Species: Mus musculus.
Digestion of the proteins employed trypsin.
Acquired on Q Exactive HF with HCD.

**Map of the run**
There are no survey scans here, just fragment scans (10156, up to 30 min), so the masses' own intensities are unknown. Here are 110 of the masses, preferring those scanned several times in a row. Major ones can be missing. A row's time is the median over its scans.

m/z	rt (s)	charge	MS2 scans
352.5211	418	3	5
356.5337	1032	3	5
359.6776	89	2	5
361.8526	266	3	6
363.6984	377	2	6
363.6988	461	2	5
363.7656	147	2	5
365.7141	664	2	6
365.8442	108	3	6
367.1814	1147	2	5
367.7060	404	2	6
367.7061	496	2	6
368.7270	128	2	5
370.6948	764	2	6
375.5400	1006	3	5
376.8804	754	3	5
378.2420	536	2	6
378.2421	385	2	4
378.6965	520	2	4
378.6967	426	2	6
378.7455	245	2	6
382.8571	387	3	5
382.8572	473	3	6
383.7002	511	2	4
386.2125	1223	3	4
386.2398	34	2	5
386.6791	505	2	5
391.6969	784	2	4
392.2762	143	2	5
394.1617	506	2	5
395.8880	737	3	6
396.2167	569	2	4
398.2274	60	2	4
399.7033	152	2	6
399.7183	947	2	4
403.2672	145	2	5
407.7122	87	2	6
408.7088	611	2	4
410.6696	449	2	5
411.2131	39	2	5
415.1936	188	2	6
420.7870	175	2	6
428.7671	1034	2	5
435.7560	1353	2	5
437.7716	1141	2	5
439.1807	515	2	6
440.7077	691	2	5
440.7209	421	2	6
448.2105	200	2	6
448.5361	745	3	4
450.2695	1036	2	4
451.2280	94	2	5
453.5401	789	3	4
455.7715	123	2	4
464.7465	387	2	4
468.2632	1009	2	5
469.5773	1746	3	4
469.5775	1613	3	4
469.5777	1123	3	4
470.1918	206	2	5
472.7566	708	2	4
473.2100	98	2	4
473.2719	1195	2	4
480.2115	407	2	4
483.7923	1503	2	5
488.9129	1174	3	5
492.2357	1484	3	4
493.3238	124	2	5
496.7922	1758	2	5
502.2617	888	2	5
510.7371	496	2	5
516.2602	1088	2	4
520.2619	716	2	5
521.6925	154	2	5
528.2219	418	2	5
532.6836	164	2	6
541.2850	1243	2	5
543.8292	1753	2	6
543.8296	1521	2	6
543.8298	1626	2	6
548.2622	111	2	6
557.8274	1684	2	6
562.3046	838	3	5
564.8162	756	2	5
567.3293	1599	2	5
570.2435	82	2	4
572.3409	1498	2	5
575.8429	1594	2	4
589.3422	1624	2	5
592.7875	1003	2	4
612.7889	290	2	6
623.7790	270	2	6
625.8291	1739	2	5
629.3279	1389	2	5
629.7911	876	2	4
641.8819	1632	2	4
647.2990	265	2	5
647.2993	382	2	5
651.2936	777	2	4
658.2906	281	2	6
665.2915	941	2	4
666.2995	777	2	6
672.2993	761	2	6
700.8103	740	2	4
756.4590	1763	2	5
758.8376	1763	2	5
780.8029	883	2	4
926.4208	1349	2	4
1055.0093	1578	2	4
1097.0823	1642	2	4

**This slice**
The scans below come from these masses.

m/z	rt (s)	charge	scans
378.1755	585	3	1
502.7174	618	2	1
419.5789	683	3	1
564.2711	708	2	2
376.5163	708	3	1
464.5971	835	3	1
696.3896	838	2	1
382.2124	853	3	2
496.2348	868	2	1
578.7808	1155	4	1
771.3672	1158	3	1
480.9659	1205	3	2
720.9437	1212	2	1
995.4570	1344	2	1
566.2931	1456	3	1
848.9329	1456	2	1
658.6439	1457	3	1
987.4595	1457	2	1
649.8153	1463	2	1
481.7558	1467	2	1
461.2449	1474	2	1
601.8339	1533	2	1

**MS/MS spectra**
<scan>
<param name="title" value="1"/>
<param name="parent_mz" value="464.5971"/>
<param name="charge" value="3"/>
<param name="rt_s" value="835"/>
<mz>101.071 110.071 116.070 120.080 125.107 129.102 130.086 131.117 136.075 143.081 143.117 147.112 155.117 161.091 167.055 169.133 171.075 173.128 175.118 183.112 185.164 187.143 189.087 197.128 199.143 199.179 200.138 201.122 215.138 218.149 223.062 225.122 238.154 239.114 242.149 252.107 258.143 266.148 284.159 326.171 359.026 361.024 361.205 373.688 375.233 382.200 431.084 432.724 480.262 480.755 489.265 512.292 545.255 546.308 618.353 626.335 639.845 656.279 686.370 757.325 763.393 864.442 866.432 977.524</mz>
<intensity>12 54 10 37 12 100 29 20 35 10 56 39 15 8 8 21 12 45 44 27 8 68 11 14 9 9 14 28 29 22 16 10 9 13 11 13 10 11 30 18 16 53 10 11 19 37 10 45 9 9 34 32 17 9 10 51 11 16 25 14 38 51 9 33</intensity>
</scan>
Suggested sequence: LSTILTHNHSLR
Assignment confidence: 99%
Close rivals: none
Marked peaks: immonium H = 110.071, int. ST-CO = 161.091, int. ST-H2O = 171.075, a2+ = 173.128, y1+ = 175.118, b2-H2O+ = 183.112, int. TI-CO = 187.143, int. ST = 189.087, int. TI-H2O = 197.128, b2+ = 201.122, int. TI = 215.138, int. TH = 239.114, int. HN = 252.107, b3-H2O+ = 284.159, y6-NH3++ = 373.688, y3+ = 375.233, y6++ = 382.200, y7++ = 432.724, y8-H2O++ = 480.262, y8-NH3++ = 480.755, y8++ = 489.265, y4+ = 512.292, y5+ = 626.335, y11++ = 639.845, y6+ = 763.393, y7+ = 864.442, y8+ = 977.524

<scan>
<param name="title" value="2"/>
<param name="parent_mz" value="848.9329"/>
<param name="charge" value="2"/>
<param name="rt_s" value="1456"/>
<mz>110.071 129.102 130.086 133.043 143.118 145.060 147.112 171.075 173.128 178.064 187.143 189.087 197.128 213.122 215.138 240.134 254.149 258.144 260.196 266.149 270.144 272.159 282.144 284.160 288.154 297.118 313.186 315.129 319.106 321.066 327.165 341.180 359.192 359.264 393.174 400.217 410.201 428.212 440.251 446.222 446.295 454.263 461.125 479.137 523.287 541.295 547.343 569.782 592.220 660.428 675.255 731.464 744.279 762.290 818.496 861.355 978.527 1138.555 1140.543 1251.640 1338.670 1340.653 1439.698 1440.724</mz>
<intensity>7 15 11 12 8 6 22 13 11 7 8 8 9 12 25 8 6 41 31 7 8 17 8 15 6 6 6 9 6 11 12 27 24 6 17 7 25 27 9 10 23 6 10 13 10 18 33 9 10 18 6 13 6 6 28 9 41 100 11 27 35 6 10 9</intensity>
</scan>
Suggested sequence: SGLTSIC(+57.02)C(+57.02)SALTSVLK
Assignment confidence: 99%
Close rivals: none
Marked peaks: y1-H2O+ = 129.102, y1-NH3+ = 130.086, immonium C(cam) = 133.043, b2+ = 145.060, y1+ = 147.112, int. TS-H2O = 171.075, int. LT-CO = 187.143, int. TS = 189.087, int. LT-H2O = 197.128, int. LT = 215.138, b3-H2O+ = 240.134, int. GLT-H2O = 254.149, b3+ = 258.144, y2+ = 260.196, int. TSV-H2O = 270.144, int. GLT = 272.159, int. TSV = 288.154, int. C(+57.02)SA = 319.106, int. C(+57.02)C(+57.02) = 321.066, b4-H2O+ = 341.180, b4+ = 359.192, y3+ = 359.264, b5-H2O+ = 428.212, b5+ = 446.222, y4+ = 446.295, int. C(+57.02)C(+57.02)SA = 479.137, b6-H2O+ = 541.295, y5+ = 547.343, y10++ = 569.782, y6+ = 660.428, y7+ = 731.464, y8+ = 818.496, b8-H2O+ = 861.355, y9+ = 978.527, y10+ = 1138.555, y11+ = 1251.640, y12+ = 1338.670

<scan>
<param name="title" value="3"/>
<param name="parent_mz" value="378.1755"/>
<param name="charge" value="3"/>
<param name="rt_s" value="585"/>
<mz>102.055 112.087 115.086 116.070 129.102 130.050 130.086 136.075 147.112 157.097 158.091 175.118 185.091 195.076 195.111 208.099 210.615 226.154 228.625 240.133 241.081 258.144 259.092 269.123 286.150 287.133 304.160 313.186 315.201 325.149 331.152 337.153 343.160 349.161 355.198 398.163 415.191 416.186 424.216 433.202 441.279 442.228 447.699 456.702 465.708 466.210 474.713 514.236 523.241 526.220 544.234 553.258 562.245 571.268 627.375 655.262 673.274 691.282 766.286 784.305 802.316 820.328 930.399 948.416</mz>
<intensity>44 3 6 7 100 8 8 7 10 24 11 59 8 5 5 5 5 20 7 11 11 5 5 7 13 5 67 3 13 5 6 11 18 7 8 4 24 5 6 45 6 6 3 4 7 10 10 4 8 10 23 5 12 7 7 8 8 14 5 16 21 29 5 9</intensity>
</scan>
Suggested sequence: SPKEEEEER
Assignment confidence: 99%
Close rivals: none
Marked peaks: immonium E = 102.055, immonium R-NH3 = 112.087, b3++ = 157.097, y1-NH3+ = 158.091, y1+ = 175.118, b2+ = 185.091, y3-H2O++ = 208.099, int. PK = 226.154, int. KE-H2O = 240.133, int. EE-H2O = 241.081, int. KE = 258.144, int. EE = 259.092, y2-H2O+ = 286.150, y2-NH3+ = 287.133, y2+ = 304.160, b3+ = 313.186, y8+++ = 349.161, int. PKE = 355.198, y3-H2O+ = 415.191, b4-H2O+ = 424.216, y3+ = 433.202, b4+ = 442.228, y7-H2O++ = 465.708, y7++ = 474.713, y8-H2O++ = 514.236, y8++ = 523.241, y4-H2O+ = 544.234, b5-H2O+ = 553.258, y4+ = 562.245, b5+ = 571.268, y5-H2O+ = 673.274, y5+ = 691.282, y6-H2O+ = 802.316, y6+ = 820.328, y7+ = 948.416

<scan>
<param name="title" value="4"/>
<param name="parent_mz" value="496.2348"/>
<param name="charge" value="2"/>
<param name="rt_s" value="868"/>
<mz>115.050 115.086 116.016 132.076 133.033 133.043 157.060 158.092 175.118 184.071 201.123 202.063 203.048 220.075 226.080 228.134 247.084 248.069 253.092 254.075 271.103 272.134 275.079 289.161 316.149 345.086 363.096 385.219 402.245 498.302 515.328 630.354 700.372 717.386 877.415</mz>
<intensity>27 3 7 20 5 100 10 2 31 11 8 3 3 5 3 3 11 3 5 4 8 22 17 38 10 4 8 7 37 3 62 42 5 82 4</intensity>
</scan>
Suggested sequence: GGC(+57.02)SDLLNR
Assignment confidence: 99%
Close rivals: none
Marked peaks: b2+ = 115.050, immonium C(cam) = 133.043, y1-NH3+ = 158.092, y1+ = 175.118, int. C(+57.02)S-CO = 220.075, int. LN = 228.134, a3+ = 247.084, int. C(+57.02)S = 248.069, y2-NH3+ = 272.134, b3+ = 275.079, y2+ = 289.161, int. SDL = 316.149, int. C(+57.02)SD-H2O = 345.086, int. C(+57.02)SD = 363.096, y3-NH3+ = 385.219, y3+ = 402.245, y4-NH3+ = 498.302, y4+ = 515.328, y5+ = 630.354, y6+ = 717.386, y7+ = 877.415

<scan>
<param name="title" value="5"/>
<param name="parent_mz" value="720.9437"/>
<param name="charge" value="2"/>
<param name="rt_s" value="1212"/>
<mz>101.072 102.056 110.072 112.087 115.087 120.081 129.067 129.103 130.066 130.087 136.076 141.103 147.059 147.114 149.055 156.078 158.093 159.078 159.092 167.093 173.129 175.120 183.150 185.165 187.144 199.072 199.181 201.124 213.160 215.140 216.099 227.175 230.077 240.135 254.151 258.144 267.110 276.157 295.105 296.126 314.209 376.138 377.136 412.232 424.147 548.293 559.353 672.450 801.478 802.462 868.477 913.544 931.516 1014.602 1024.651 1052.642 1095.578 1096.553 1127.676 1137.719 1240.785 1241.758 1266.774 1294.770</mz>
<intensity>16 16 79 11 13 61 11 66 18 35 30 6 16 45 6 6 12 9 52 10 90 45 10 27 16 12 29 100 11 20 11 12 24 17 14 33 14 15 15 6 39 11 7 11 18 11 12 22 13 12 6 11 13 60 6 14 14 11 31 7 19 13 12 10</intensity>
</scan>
Suggested sequence: SLLITTRPVALEK
Assignment confidence: 99%
Close rivals: none
Marked peaks: immonium E = 102.056, immonium R-NH3 = 112.087, y1-H2O+ = 129.103, y1-NH3+ = 130.087, y1+ = 147.114, a2+ = 173.129, b2+ = 201.124, y2-H2O+ = 258.144, y2+ = 276.157, b3+ = 314.209, y5+ = 559.353, y8+ = 913.544, y9+ = 1014.602, a10+ = 1024.651, b10+ = 1052.642, y10+ = 1127.676, y11+ = 1240.785, b12+ = 1294.770

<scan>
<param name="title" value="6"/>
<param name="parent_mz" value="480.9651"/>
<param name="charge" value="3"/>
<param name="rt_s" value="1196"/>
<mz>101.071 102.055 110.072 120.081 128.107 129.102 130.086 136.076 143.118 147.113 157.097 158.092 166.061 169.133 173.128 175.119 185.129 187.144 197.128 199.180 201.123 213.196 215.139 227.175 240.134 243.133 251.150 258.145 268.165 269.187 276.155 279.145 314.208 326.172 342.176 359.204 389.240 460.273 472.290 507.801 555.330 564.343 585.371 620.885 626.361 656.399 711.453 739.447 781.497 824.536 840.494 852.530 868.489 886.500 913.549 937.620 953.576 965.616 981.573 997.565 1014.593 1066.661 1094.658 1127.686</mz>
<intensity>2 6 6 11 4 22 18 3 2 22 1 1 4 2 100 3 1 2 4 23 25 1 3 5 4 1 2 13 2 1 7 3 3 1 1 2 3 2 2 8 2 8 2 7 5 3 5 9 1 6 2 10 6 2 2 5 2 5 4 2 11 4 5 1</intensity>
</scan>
Same neutral mass as scan 5, in a different charge state and at about the same time. Shared peaks include scan 5's b2+, b3+, y1+, y2+, y8+, y9+ and y10+.
Suggested sequence: SLLITTRPVALEK
Assignment confidence: 99%
Close rivals: none
Marked peaks: immonium E = 102.055, y1-H2O+ = 129.102, y1-NH3+ = 130.086, y1+ = 147.113, int. PV-CO = 169.133, a2+ = 173.128, int. AL = 185.129, int. IT-CO = 187.144, int. PV = 197.128, int. LL-CO = 199.180, b2+ = 201.123, int. IT = 215.139, int. LL = 227.175, int. LE = 243.133, y2-H2O+ = 258.145, int. PVA = 268.165, y2+ = 276.155, b3+ = 314.208, int. TTR = 359.204, y3+ = 389.240, y4+ = 460.273, int. ITTR = 472.290, y9++ = 507.801, y10++ = 564.343, y11++ = 620.885, y6+ = 656.399, y8+ = 913.549, y9-NH3+ = 997.565, y9+ = 1014.593, y10+ = 1127.686

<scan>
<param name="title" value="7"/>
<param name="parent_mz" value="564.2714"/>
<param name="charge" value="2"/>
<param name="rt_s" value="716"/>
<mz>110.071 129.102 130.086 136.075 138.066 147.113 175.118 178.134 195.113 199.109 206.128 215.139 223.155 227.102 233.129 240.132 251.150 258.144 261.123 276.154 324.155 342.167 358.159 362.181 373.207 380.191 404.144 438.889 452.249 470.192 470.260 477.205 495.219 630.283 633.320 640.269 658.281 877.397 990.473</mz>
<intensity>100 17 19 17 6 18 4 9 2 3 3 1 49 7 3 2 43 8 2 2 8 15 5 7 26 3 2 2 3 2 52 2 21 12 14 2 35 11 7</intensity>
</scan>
Suggested sequence: HLEDYPPEK
Assignment confidence: 99%
Close rivals: none
Marked peaks: immonium H = 110.071, y1-H2O+ = 129.102, y1-NH3+ = 130.086, immonium Y = 136.075, y1+ = 147.113, int. PP = 195.113, int. PE-CO = 199.109, a2+ = 223.155, int. PE = 227.102, int. YP-CO = 233.129, b2+ = 251.150, y2-H2O+ = 258.144, int. YP = 261.123, y2+ = 276.154, int. PPE = 324.155, int. LED = 358.159, b3-H2O+ = 362.181, y3+ = 373.207, b3+ = 380.191, y4-H2O+ = 452.249, y4+ = 470.260, b4-H2O+ = 477.205, b4+ = 495.219, a5+ = 630.283, y5+ = 633.320, b5-H2O+ = 640.269, b5+ = 658.281, y7+ = 877.397, y8+ = 990.473

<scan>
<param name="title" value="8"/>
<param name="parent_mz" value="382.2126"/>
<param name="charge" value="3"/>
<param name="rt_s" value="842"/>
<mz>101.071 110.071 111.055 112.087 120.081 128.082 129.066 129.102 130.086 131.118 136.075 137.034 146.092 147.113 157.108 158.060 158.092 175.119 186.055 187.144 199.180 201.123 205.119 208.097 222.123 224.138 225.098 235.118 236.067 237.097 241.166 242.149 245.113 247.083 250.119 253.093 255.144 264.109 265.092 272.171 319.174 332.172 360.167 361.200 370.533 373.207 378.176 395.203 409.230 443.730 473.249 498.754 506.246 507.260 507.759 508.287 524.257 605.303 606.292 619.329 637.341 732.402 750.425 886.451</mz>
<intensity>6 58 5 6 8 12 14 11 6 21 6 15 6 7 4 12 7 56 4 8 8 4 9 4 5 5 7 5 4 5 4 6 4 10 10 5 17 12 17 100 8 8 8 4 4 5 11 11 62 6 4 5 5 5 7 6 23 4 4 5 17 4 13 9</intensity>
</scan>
Suggested sequence: IHKELDHPR
Assignment confidence: 98%
Close rivals: none
Marked peaks: immonium H = 110.071, immonium R-NH3 = 112.087, y1-H2O+ = 157.108, y1-NH3+ = 158.092, y1+ = 175.119, y3++ = 205.119, int. DH-CO = 225.098, int. HP = 235.118, int. DH = 253.093, y2-NH3+ = 255.144, y2+ = 272.171, y5++ = 319.174, int. HKE = 395.203, y3+ = 409.230, y4-H2O+ = 506.246, y8-NH3++ = 507.759, b4+ = 508.287, y4+ = 524.257, y5-H2O+ = 619.329, y5+ = 637.341

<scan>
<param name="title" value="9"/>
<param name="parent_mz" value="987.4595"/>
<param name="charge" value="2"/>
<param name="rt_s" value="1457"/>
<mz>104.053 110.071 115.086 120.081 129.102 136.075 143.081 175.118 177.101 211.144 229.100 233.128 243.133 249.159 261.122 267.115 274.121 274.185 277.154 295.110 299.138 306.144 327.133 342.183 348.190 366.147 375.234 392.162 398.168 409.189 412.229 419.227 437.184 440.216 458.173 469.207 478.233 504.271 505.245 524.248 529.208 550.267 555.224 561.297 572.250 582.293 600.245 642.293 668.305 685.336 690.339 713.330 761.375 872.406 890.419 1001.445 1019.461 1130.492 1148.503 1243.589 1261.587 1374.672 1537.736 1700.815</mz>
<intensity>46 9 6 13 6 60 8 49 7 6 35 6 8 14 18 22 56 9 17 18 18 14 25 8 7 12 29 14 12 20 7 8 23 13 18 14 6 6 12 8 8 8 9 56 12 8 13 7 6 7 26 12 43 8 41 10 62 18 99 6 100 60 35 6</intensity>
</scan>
Suggested sequence: AAMYYLLEEEAEGETVR
Assignment confidence: 99%
Close rivals: none
Marked peaks: immonium M = 104.053, a2+ = 115.086, immonium Y = 136.075, b2+ = 143.081, y1+ = 175.118, int. LE = 243.133, int. YL-CO = 249.159, int. MY-CO = 267.115, b3+ = 274.121, y2+ = 274.185, int. YL = 277.154, int. MY = 295.110, int. YY-CO = 299.138, int. YY = 327.133, int. AMY = 366.147, y3+ = 375.234, a4+ = 409.189, b4+ = 437.184, int. YYL = 440.216, int. MYY = 458.173, y4+ = 504.271, int. AMYY = 529.208, y5+ = 561.297, a5+ = 572.250, b5+ = 600.245, a6+ = 685.336, y6+ = 690.339, b6+ = 713.330, y7+ = 761.375, y8-H2O+ = 872.406, y8+ = 890.419, y9-H2O+ = 1001.445, y9+ = 1019.461, y10-H2O+ = 1130.492, y10+ = 1148.503, y11+ = 1261.587, y12+ = 1374.672, y13+ = 1537.736

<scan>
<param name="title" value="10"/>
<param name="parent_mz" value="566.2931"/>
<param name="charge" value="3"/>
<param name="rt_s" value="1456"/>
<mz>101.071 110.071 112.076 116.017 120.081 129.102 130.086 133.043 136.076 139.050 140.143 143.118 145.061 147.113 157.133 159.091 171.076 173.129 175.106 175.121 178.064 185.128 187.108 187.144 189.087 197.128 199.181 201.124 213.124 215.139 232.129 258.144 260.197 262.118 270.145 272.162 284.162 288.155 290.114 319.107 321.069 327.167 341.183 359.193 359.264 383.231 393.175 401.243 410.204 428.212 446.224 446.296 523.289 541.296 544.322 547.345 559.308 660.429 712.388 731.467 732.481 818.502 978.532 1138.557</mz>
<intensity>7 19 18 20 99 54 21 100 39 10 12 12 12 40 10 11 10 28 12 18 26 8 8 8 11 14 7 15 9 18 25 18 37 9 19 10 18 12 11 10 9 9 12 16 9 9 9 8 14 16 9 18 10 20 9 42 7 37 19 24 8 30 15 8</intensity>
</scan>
The same neutral mass as scan 2, in a different charge state and at about the same time. Shared peaks include scan 2's y3+, y4+, y5+, y6+, y7+, y8+, y9+ and y10+.
Suggested sequence: SGLTSIC(+57.02)C(+57.02)SALTSVLK
Assignment confidence: 99%
Close rivals: none
Marked peaks: y1-H2O+ = 129.102, y1-NH3+ = 130.086, immonium C(cam) = 133.043, b2+ = 145.061, y1+ = 147.113, y4-NH3++ = 215.139, b3+ = 258.144, y2+ = 260.197, int. TSV-H2O = 270.145, int. GLT = 272.162, int. TSV = 288.155, int. C(+57.02)SA = 319.107, b4-H2O+ = 341.183, b4+ = 359.193, y3+ = 359.264, y8-NH3++ = 401.243, b5-H2O+ = 428.212, b5+ = 446.224, y4+ = 446.296, b6-H2O+ = 541.296, y5+ = 547.345, b6+ = 559.308, y6+ = 660.429, y7+ = 731.467, y8+ = 818.502, y9+ = 978.532, y10+ = 1138.557

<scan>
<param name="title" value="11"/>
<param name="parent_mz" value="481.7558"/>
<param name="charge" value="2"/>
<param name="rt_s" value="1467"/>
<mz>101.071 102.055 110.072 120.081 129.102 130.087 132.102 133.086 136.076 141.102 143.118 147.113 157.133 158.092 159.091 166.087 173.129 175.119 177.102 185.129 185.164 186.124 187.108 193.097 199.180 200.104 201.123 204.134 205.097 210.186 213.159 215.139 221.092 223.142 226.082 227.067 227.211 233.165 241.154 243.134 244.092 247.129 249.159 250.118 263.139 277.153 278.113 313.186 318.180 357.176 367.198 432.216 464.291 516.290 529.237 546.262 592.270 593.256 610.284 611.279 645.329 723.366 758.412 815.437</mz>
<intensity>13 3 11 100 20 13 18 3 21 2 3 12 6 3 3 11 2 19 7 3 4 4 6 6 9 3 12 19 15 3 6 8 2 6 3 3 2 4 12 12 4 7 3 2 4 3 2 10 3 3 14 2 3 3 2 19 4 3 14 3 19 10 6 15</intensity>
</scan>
Suggested sequence: FGLVNQER
Assignment confidence: 99%
Close rivals: none
Marked peaks: immonium Q = 101.071, immonium E = 102.055, immonium F = 120.081, y1-NH3+ = 158.092, y1+ = 175.119, a2+ = 177.102, b2+ = 205.097, b3+ = 318.180, y3+ = 432.216, y4-NH3+ = 529.237, y4+ = 546.262, y5+ = 645.329, y6+ = 758.412, y7+ = 815.437

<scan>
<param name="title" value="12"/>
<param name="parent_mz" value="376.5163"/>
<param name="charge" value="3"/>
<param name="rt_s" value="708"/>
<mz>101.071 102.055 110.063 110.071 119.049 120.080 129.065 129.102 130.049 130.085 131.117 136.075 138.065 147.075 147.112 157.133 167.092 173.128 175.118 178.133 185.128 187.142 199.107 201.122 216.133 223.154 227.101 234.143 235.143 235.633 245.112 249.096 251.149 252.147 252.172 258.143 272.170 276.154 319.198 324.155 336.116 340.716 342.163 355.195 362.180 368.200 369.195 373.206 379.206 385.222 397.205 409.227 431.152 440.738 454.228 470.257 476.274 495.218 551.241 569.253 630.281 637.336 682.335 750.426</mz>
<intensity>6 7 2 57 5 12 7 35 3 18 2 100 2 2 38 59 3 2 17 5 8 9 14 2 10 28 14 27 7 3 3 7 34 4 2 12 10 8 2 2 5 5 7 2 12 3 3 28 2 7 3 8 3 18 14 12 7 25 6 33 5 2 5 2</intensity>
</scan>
Same neutral mass as scan 7, at another charge and at about the same time. Recurring here: scan 7's b2+, b4+, y1+, y2+, y3+ and y4+.
Suggested sequence: HLEDYPPEK
Assignment confidence: 99%
Close rivals: none
Marked peaks: immonium E = 102.055, immonium H = 110.071, y1-H2O+ = 129.102, y1-NH3+ = 130.085, immonium Y = 136.075, y1+ = 147.112, int. PE-CO = 199.107, a2+ = 223.154, int. PE = 227.101, y4++ = 235.633, b2+ = 251.149, y2-H2O+ = 258.143, y2+ = 276.154, int. PPE = 324.155, y3-H2O+ = 355.195, b3-H2O+ = 362.180, y3+ = 373.206, y4+ = 470.257, b4+ = 495.218

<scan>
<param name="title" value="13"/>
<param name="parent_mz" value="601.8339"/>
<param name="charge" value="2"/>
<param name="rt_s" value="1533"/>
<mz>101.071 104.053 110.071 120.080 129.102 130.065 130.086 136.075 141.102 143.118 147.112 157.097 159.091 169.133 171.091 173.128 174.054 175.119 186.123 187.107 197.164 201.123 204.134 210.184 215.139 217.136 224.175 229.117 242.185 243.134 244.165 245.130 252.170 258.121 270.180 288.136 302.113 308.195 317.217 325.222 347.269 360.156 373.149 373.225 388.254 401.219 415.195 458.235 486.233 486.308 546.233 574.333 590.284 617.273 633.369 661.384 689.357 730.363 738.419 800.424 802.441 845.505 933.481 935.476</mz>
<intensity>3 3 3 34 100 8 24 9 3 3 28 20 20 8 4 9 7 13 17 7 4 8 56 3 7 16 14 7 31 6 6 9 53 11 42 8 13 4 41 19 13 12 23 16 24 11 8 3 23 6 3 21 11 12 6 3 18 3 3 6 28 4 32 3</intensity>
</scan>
Suggested sequence: (+27.99)-KIMLDWALGK
Assignment confidence: 85%
Close rivals: K(+27.99)IMLDWALGK [5%]
The doubt is over which residue is modified.
Marked peaks, taking the likeliest candidate: immonium M = 104.053, a1+ = 129.102, y1-NH3+ = 130.086, y1+ = 147.112, b1+ = 157.097, immonium W = 159.091, y2-H2O+ = 186.123, y2-NH3+ = 187.107, int. LD-CO = 201.123, y2+ = 204.134, int. IM-CO = 217.136, int. LD = 229.117, a2+ = 242.185, int. IM = 245.130, b2-H2O+ = 252.170, int. WA = 258.121, b2+ = 270.180, int. DW = 302.113, y3+ = 317.217, int. MLD = 360.156, int. DWA = 373.149, a3+ = 373.225, y4+ = 388.254, b3+ = 401.219, int. LDW = 415.195, y8-H2O++ = 458.235, int. LDWA = 486.233, int. MLDW = 546.233, y5+ = 574.333, y6+ = 689.357, y7+ = 802.441, y8+ = 933.481

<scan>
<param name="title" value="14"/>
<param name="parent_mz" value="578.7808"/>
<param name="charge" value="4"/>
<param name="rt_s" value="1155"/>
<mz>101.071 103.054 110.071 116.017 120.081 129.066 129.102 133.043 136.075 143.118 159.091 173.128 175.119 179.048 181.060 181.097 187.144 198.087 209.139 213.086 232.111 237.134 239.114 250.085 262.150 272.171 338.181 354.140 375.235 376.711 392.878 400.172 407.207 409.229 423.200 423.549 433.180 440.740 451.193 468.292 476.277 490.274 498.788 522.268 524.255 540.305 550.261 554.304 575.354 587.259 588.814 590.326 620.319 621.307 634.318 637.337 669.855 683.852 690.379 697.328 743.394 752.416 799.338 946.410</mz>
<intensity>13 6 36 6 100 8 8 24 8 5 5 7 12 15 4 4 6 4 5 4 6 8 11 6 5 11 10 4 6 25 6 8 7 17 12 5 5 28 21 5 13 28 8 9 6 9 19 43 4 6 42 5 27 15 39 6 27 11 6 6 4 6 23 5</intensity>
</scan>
Suggested sequence: RGGRPLDQVQC(+57.02)VFPDTHVAC(+57.02)
Assignment confidence: 99%
Close rivals: none
Marked peaks: immonium Q = 101.071, immonium H = 110.071, immonium F = 120.081, immonium C(cam) = 133.043, y1+ = 179.048, int. HV-CO = 209.139, int. PD = 213.086, int. HV = 237.134, int. TH = 239.114, y2+ = 250.085, int. THV = 338.181, int. DTH = 354.140, b7++ = 376.711, y7++ = 400.172, b8++ = 440.740, int. PDTH = 451.193, b9++ = 490.274, int. PDTHV = 550.261, b10++ = 554.304, y5+ = 587.259, b11++ = 634.318, b12++ = 683.852, b7+ = 752.416, y7+ = 799.338, y8+ = 946.410

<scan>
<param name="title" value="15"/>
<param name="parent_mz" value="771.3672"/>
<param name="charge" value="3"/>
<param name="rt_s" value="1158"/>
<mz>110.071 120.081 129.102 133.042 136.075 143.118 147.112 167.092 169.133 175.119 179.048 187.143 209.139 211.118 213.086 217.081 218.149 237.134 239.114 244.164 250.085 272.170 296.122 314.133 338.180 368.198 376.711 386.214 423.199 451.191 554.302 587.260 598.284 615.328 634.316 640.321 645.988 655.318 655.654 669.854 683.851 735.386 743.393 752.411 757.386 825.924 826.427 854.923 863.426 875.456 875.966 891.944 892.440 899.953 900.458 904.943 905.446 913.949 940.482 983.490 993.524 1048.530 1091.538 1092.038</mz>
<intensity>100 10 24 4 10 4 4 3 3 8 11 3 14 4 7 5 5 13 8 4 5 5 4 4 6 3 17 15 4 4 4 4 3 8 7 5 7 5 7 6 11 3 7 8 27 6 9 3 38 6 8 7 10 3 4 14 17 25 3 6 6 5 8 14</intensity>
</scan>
Same neutral mass as scan 14, in a different charge state and at about the same time. Recurring here: that scan's b7+, b7++, b10++, b11++, b12++, y1+, y2+ and y5+.
Suggested sequence: RGGRPLDQVQC(+57.02)VFPDTHVAC(+57.02)
Assignment confidence: 90%
Close rivals: none
Marked peaks: immonium H = 110.071, immonium F = 120.081, immonium C(cam) = 133.042, y1+ = 179.048, int. HV-CO = 209.139, int. TH-CO = 211.118, int. PD = 213.086, int. DT = 217.081, int. HV = 237.134, int. TH = 239.114, y2+ = 250.085, int. PDT-H2O = 296.122, int. PDT = 314.133, int. THV = 338.180, b7-NH3++ = 368.198, b7++ = 376.711, int. PDTH = 451.191, b10++ = 554.302, y5+ = 587.260, b11++ = 634.316, b12++ = 683.851, b7-NH3+ = 735.386, b7+ = 752.411, b13++ = 757.386, b15++ = 863.426, b16-H2O++ = 904.943, b16-H2O++ 13C = 905.446, b16++ = 913.949

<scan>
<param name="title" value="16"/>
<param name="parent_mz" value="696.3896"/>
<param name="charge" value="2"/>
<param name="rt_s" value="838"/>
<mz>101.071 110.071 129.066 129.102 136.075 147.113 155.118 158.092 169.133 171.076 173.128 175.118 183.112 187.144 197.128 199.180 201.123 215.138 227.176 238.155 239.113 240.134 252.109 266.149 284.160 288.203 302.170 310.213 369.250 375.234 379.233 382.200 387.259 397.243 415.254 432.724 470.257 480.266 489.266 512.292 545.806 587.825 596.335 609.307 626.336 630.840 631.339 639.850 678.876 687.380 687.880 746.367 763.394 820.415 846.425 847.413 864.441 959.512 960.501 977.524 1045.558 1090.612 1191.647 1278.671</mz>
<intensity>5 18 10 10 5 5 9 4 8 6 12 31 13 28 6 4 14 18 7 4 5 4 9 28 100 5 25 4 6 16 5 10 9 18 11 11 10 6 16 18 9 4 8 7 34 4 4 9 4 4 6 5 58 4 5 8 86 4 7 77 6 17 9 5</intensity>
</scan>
The same neutral mass as scan 1, in a different charge state and at about the same time. Recurring here: that scan's y5+, y6+, y6++, y7+, y7++, y8+, y8++ and y11++.
Suggested sequence: LSTILTHNHSLR
Assignment confidence: 99%
Close rivals: none
Marked peaks: immonium H = 110.071, y1-NH3+ = 158.092, a2+ = 173.128, y1+ = 175.118, b2-H2O+ = 183.112, int. TI-CO = 187.144, int. TI-H2O = 197.128, int. IL-CO = 199.180, b2+ = 201.123, int. TI = 215.138, int. IL = 227.176, int. TH = 239.113, int. HN = 252.109, b3-H2O+ = 284.160, y2+ = 288.203, b3+ = 302.170, y3+ = 375.234, y6++ = 382.200, a4+ = 387.259, b4-H2O+ = 397.243, b4+ = 415.254, y7++ = 432.724, y8-H2O++ = 480.266, y8++ = 489.266, y4+ = 512.292, y9++ = 545.806, y10++ = 596.335, y5-NH3+ = 609.307, y5+ = 626.336, y11-H2O++ = 630.840, y11-NH3++ = 631.339, y11++ = 639.850, parent-H2O++ = 687.380, parent-NH3++ = 687.880, y6-NH3+ = 746.367, y6+ = 763.394, y7-H2O+ = 846.425, y7-NH3+ = 847.413, y7+ = 864.441, y8-H2O+ = 959.512, y8-NH3+ = 960.501, y8+ = 977.524, y9+ = 1090.612, y10+ = 1191.647

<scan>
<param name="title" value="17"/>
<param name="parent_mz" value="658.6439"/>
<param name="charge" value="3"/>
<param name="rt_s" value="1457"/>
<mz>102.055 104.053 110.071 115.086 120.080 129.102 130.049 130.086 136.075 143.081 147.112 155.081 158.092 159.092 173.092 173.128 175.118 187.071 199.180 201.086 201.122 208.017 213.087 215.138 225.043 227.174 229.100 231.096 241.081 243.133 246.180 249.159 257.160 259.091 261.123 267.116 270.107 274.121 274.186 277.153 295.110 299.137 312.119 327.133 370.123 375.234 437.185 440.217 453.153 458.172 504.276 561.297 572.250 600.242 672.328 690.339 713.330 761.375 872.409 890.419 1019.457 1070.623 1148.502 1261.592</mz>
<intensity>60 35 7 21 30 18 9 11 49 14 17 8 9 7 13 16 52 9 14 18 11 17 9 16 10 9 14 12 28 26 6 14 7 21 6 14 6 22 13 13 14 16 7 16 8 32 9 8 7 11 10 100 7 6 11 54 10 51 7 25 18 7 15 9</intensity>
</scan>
The same neutral mass as scan 9, in a different charge state and at about the same time. The peaks in common include that scan's y4+, y5+, y6+, y7+, y8+, y9+, y10+ and y11+.
Suggested sequence: AAMYYLLEEEAEGETVR
Assignment confidence: 99%
Close rivals: none
Marked peaks: immonium E = 102.055, immonium M = 104.053, a2+ = 115.086, immonium Y = 136.075, b2+ = 143.081, y1-NH3+ = 158.092, int. EA-CO = 173.092, int. TV-CO = 173.128, y1+ = 175.118, int. EG = 187.071, int. LL-CO = 199.180, int. EA = 201.086, int. TV = 201.122, int. ET-H2O = 213.087, int. LE-CO = 215.138, int. LL = 227.174, int. ET = 231.096, int. EE-H2O = 241.081, int. LE = 243.133, int. YL-CO = 249.159, y2-NH3+ = 257.160, int. EE = 259.091, int. MY-CO = 267.116, b3+ = 274.121, y2+ = 274.186, int. YL = 277.153, int. MY = 295.110, int. YY-CO = 299.137, int. YY = 327.133, y3+ = 375.234, b4+ = 437.185, int. YYL = 440.217, int. MYY = 458.172, y4+ = 504.276, y5+ = 561.297, a5+ = 572.250, b5+ = 600.242, y6-H2O+ = 672.328, y6+ = 690.339, b6+ = 713.330, y7+ = 761.375, y8-H2O+ = 872.409, y8+ = 890.419, y9+ = 1019.457, y10+ = 1148.502, y11+ = 1261.592

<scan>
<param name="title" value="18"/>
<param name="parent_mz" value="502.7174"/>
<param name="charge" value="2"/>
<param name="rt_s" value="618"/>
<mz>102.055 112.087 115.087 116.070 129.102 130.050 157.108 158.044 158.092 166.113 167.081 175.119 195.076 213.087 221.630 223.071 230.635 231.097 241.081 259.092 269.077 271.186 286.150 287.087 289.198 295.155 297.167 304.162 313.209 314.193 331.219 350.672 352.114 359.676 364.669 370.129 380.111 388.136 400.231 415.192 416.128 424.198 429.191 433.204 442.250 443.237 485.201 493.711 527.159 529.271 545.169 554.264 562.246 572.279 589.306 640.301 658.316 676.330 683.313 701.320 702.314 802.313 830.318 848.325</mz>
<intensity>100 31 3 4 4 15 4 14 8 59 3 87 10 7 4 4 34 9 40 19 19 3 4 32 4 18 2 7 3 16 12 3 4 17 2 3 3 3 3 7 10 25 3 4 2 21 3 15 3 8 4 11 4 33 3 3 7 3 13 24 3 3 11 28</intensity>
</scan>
Suggested sequence: (+27.99)-EEEEERR
Assignment confidence: 90%
Close rivals: none
Marked peaks: immonium E = 102.055, immonium R-NH3 = 112.087, a1+ = 130.050, y1-H2O+ = 157.108, b1+ = 158.044, y1-NH3+ = 158.092, y1+ = 175.119, a2+ = 259.092, b2-H2O+ = 269.077, y4-H2O++ = 286.150, b2+ = 287.087, y4++ = 295.155, y2-H2O+ = 313.209, y2-NH3+ = 314.193, y2+ = 331.219, y5-H2O++ = 350.672, y5++ = 359.676, a3+ = 388.136, y6-H2O++ = 415.192, b3+ = 416.128, y6++ = 424.198, y3-H2O+ = 442.250, y3-NH3+ = 443.237, parent-H2O++ = 493.711, b4-H2O+ = 527.159, b4+ = 545.169, y4-NH3+ = 572.279, y4+ = 589.306, y5-NH3+ = 701.320, b6+ = 830.318

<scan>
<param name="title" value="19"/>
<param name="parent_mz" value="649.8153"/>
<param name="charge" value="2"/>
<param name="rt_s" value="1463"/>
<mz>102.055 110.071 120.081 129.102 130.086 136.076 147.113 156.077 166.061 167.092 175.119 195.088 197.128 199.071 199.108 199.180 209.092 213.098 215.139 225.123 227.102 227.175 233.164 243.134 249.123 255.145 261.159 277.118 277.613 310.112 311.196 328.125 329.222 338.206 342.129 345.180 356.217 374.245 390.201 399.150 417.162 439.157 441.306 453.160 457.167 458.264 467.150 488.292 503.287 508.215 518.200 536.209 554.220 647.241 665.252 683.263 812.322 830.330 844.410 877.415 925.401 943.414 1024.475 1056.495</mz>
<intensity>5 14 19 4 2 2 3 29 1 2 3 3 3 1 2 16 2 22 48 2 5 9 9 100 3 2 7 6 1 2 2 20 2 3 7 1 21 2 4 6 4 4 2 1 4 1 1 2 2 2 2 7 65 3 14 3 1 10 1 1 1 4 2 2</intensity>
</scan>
Suggested sequence: LELLFEPEDGH
Assignment confidence: 99%
Close rivals: none
Marked peaks: immonium E = 102.055, immonium H = 110.071, immonium F = 120.081, y1+ = 156.077, y2-H2O+ = 195.088, int. EP-CO = 199.108, int. LL-CO = 199.180, int. EP-H2O = 209.092, y2+ = 213.098, a2+ = 215.139, b2-H2O+ = 225.123, int. EP = 227.102, int. LL = 227.175, int. LF-CO = 233.164, b2+ = 243.134, int. FE-CO = 249.123, int. LF = 261.159, int. FE = 277.118, y5++ = 277.613, y3-H2O+ = 310.112, y3+ = 328.125, b3-H2O+ = 338.206, int. PED = 342.129, b3+ = 356.217, int. LLF = 374.245, int. LFE = 390.201, int. PEDG = 399.150, y4-H2O+ = 439.157, y4+ = 457.167, int. ELLF = 503.287, y5-H2O+ = 536.209, y5+ = 554.220, y6-H2O+ = 665.252, y6+ = 683.263, y7-H2O+ = 812.322, y7+ = 830.330, y8-H2O+ = 925.401, y8+ = 943.414, y9+ = 1056.495

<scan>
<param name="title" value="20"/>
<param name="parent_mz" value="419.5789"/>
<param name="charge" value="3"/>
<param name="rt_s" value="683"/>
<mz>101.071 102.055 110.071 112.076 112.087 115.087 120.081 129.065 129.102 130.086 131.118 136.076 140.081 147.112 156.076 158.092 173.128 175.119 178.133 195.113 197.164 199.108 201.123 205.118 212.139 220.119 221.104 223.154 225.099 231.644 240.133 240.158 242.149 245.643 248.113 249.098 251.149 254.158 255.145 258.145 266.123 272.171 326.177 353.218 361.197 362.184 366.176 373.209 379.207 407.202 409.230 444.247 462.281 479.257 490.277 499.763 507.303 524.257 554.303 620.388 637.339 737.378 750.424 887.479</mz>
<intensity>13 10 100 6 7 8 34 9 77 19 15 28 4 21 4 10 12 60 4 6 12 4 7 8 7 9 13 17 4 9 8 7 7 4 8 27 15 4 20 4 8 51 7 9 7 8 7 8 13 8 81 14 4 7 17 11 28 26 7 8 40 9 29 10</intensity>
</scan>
Suggested sequence: KLQHLLDHPR
Assignment confidence: 99%
Close rivals: none
Marked peaks: immonium Q = 101.071, immonium H = 110.071, immonium R-NH3 = 112.087, y1-NH3+ = 158.092, y1+ = 175.119, y3++ = 205.118, int. HL-CO = 223.154, int. LQ = 242.149, b4-NH3++ = 245.643, int. HL = 251.149, b4++ = 254.158, y2-NH3+ = 255.145, int. QH = 266.123, y2+ = 272.171, b3-NH3+ = 353.218, int. LDH = 366.176, int. LQH = 379.207, y3+ = 409.230, y7++ = 444.247, int. HLLD = 479.257, b4-NH3+ = 490.277, y8-NH3++ = 499.763, b4+ = 507.303, y4+ = 524.257, b5+ = 620.388, y5+ = 637.339, y6+ = 750.424, y7+ = 887.479

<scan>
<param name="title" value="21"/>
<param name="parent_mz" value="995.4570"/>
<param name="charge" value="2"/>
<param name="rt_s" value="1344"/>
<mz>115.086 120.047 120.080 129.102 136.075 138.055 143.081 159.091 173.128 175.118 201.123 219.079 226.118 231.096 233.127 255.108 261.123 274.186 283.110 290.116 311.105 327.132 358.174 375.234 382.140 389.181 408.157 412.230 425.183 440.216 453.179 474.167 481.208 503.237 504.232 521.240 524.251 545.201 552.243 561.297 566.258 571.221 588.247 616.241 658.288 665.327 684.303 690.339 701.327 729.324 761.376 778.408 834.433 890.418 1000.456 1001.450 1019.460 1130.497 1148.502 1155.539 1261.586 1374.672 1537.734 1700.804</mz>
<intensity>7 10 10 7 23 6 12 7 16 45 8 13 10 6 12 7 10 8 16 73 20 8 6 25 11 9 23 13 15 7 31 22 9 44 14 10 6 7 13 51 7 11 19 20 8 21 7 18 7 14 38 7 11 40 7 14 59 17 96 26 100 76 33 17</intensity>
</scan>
Compared with scan 17, the neutral mass is about 15.99 Da heavier. Recurring here: scan 17's y3+, y5+, y6+, y7+, y8+, y9+, y10+ and y11+. Moved by the same mass: that scan's b3+ to 290.116, b4+ to 453.179, b5+ to 616.241, b6+ to 729.324.
Suggested sequence: AAM(+15.99)YYLLEEEAEGETVR
Assignment confidence: 99%
Close rivals: none
Marked peaks: a2+ = 115.086, immonium Y = 136.075, b2+ = 143.081, int. TV-CO = 173.128, y1+ = 175.118, int. TV = 201.123, int. AM(+15.99) = 219.079, b3-CH4SO+ = 226.118, int. ET = 231.096, y2+ = 274.186, int. M(+15.99)Y-CO = 283.110, b3+ = 290.116, int. M(+15.99)Y = 311.105, int. YY = 327.132, y3+ = 375.234, int. AM(+15.99)Y = 382.140, b4-CH4SO+ = 389.181, a4+ = 425.183, int. YYL = 440.216, b4+ = 453.179, int. M(+15.99)YY = 474.167, int. AM(+15.99)YY = 545.201, b5-CH4SO+ = 552.243, y5+ = 561.297, a5+ = 588.247, b5+ = 616.241, b6-CH4SO+ = 665.327, y6+ = 690.339, a6+ = 701.327, b6+ = 729.324, y7+ = 761.376, b7-CH4SO+ = 778.408, y8+ = 890.418, y9-H2O+ = 1001.450, y9+ = 1019.460, y10-H2O+ = 1130.497, y10+ = 1148.502, y11+ = 1261.586, y12+ = 1374.672, y13+ = 1537.734, y14+ = 1700.804

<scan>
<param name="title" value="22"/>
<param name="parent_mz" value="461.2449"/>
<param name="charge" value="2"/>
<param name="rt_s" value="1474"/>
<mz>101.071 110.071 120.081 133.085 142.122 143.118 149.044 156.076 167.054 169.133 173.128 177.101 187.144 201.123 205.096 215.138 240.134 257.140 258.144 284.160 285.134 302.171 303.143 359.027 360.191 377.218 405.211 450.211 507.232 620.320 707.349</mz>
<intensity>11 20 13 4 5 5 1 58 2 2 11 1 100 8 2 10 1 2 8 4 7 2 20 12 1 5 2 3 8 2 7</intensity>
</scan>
Suggested sequence: TLSLGFFH
Assignment confidence: 99%
Close rivals: none
Marked peaks: immonium H = 110.071, immonium F = 120.081, y1+ = 156.076, int. LS-CO = 173.128, int. GF-CO = 177.101, a2+ = 187.144, int. LS = 201.123, int. GF = 205.096, b2+ = 215.138, int. SLG-H2O = 240.134, int. SLG = 258.144, b3-H2O+ = 284.160, y2-H2O+ = 285.134, b3+ = 302.171, y2+ = 303.143, int. SLGF = 405.211, y3+ = 450.211, y4+ = 507.232, y5+ = 620.320, y6+ = 707.349

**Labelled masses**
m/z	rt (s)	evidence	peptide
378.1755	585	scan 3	SPKEEEEER
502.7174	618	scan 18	(+27.99)-EEEEERR
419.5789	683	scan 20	KLQHLLDHPR
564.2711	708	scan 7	HLEDYPPEK
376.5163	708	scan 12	HLEDYPPEK
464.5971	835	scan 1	LSTILTHNHSLR
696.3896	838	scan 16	LSTILTHNHSLR
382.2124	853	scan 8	IHKELDHPR
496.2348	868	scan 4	GGC(+57.02)SDLLNR
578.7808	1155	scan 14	RGGRPLDQVQC(+57.02)VFPDTHVAC(+57.02)
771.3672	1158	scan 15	RGGRPLDQVQC(+57.02)VFPDTHVAC(+57.02)
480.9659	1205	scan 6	SLLITTRPVALEK
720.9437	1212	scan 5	SLLITTRPVALEK
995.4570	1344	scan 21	AAM(+15.99)YYLLEEEAEGETVR
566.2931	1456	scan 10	SGLTSIC(+57.02)C(+57.02)SALTSVLK
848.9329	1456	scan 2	SGLTSIC(+57.02)C(+57.02)SALTSVLK
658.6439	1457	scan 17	AAMYYLLEEEAEGETVR
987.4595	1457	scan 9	AAMYYLLEEEAEGETVR
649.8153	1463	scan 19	LELLFEPEDGH
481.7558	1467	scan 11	FGLVNQER
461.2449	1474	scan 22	TLSLGFFH
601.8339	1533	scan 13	(+27.99)-KIMLDWALGK (site uncertain)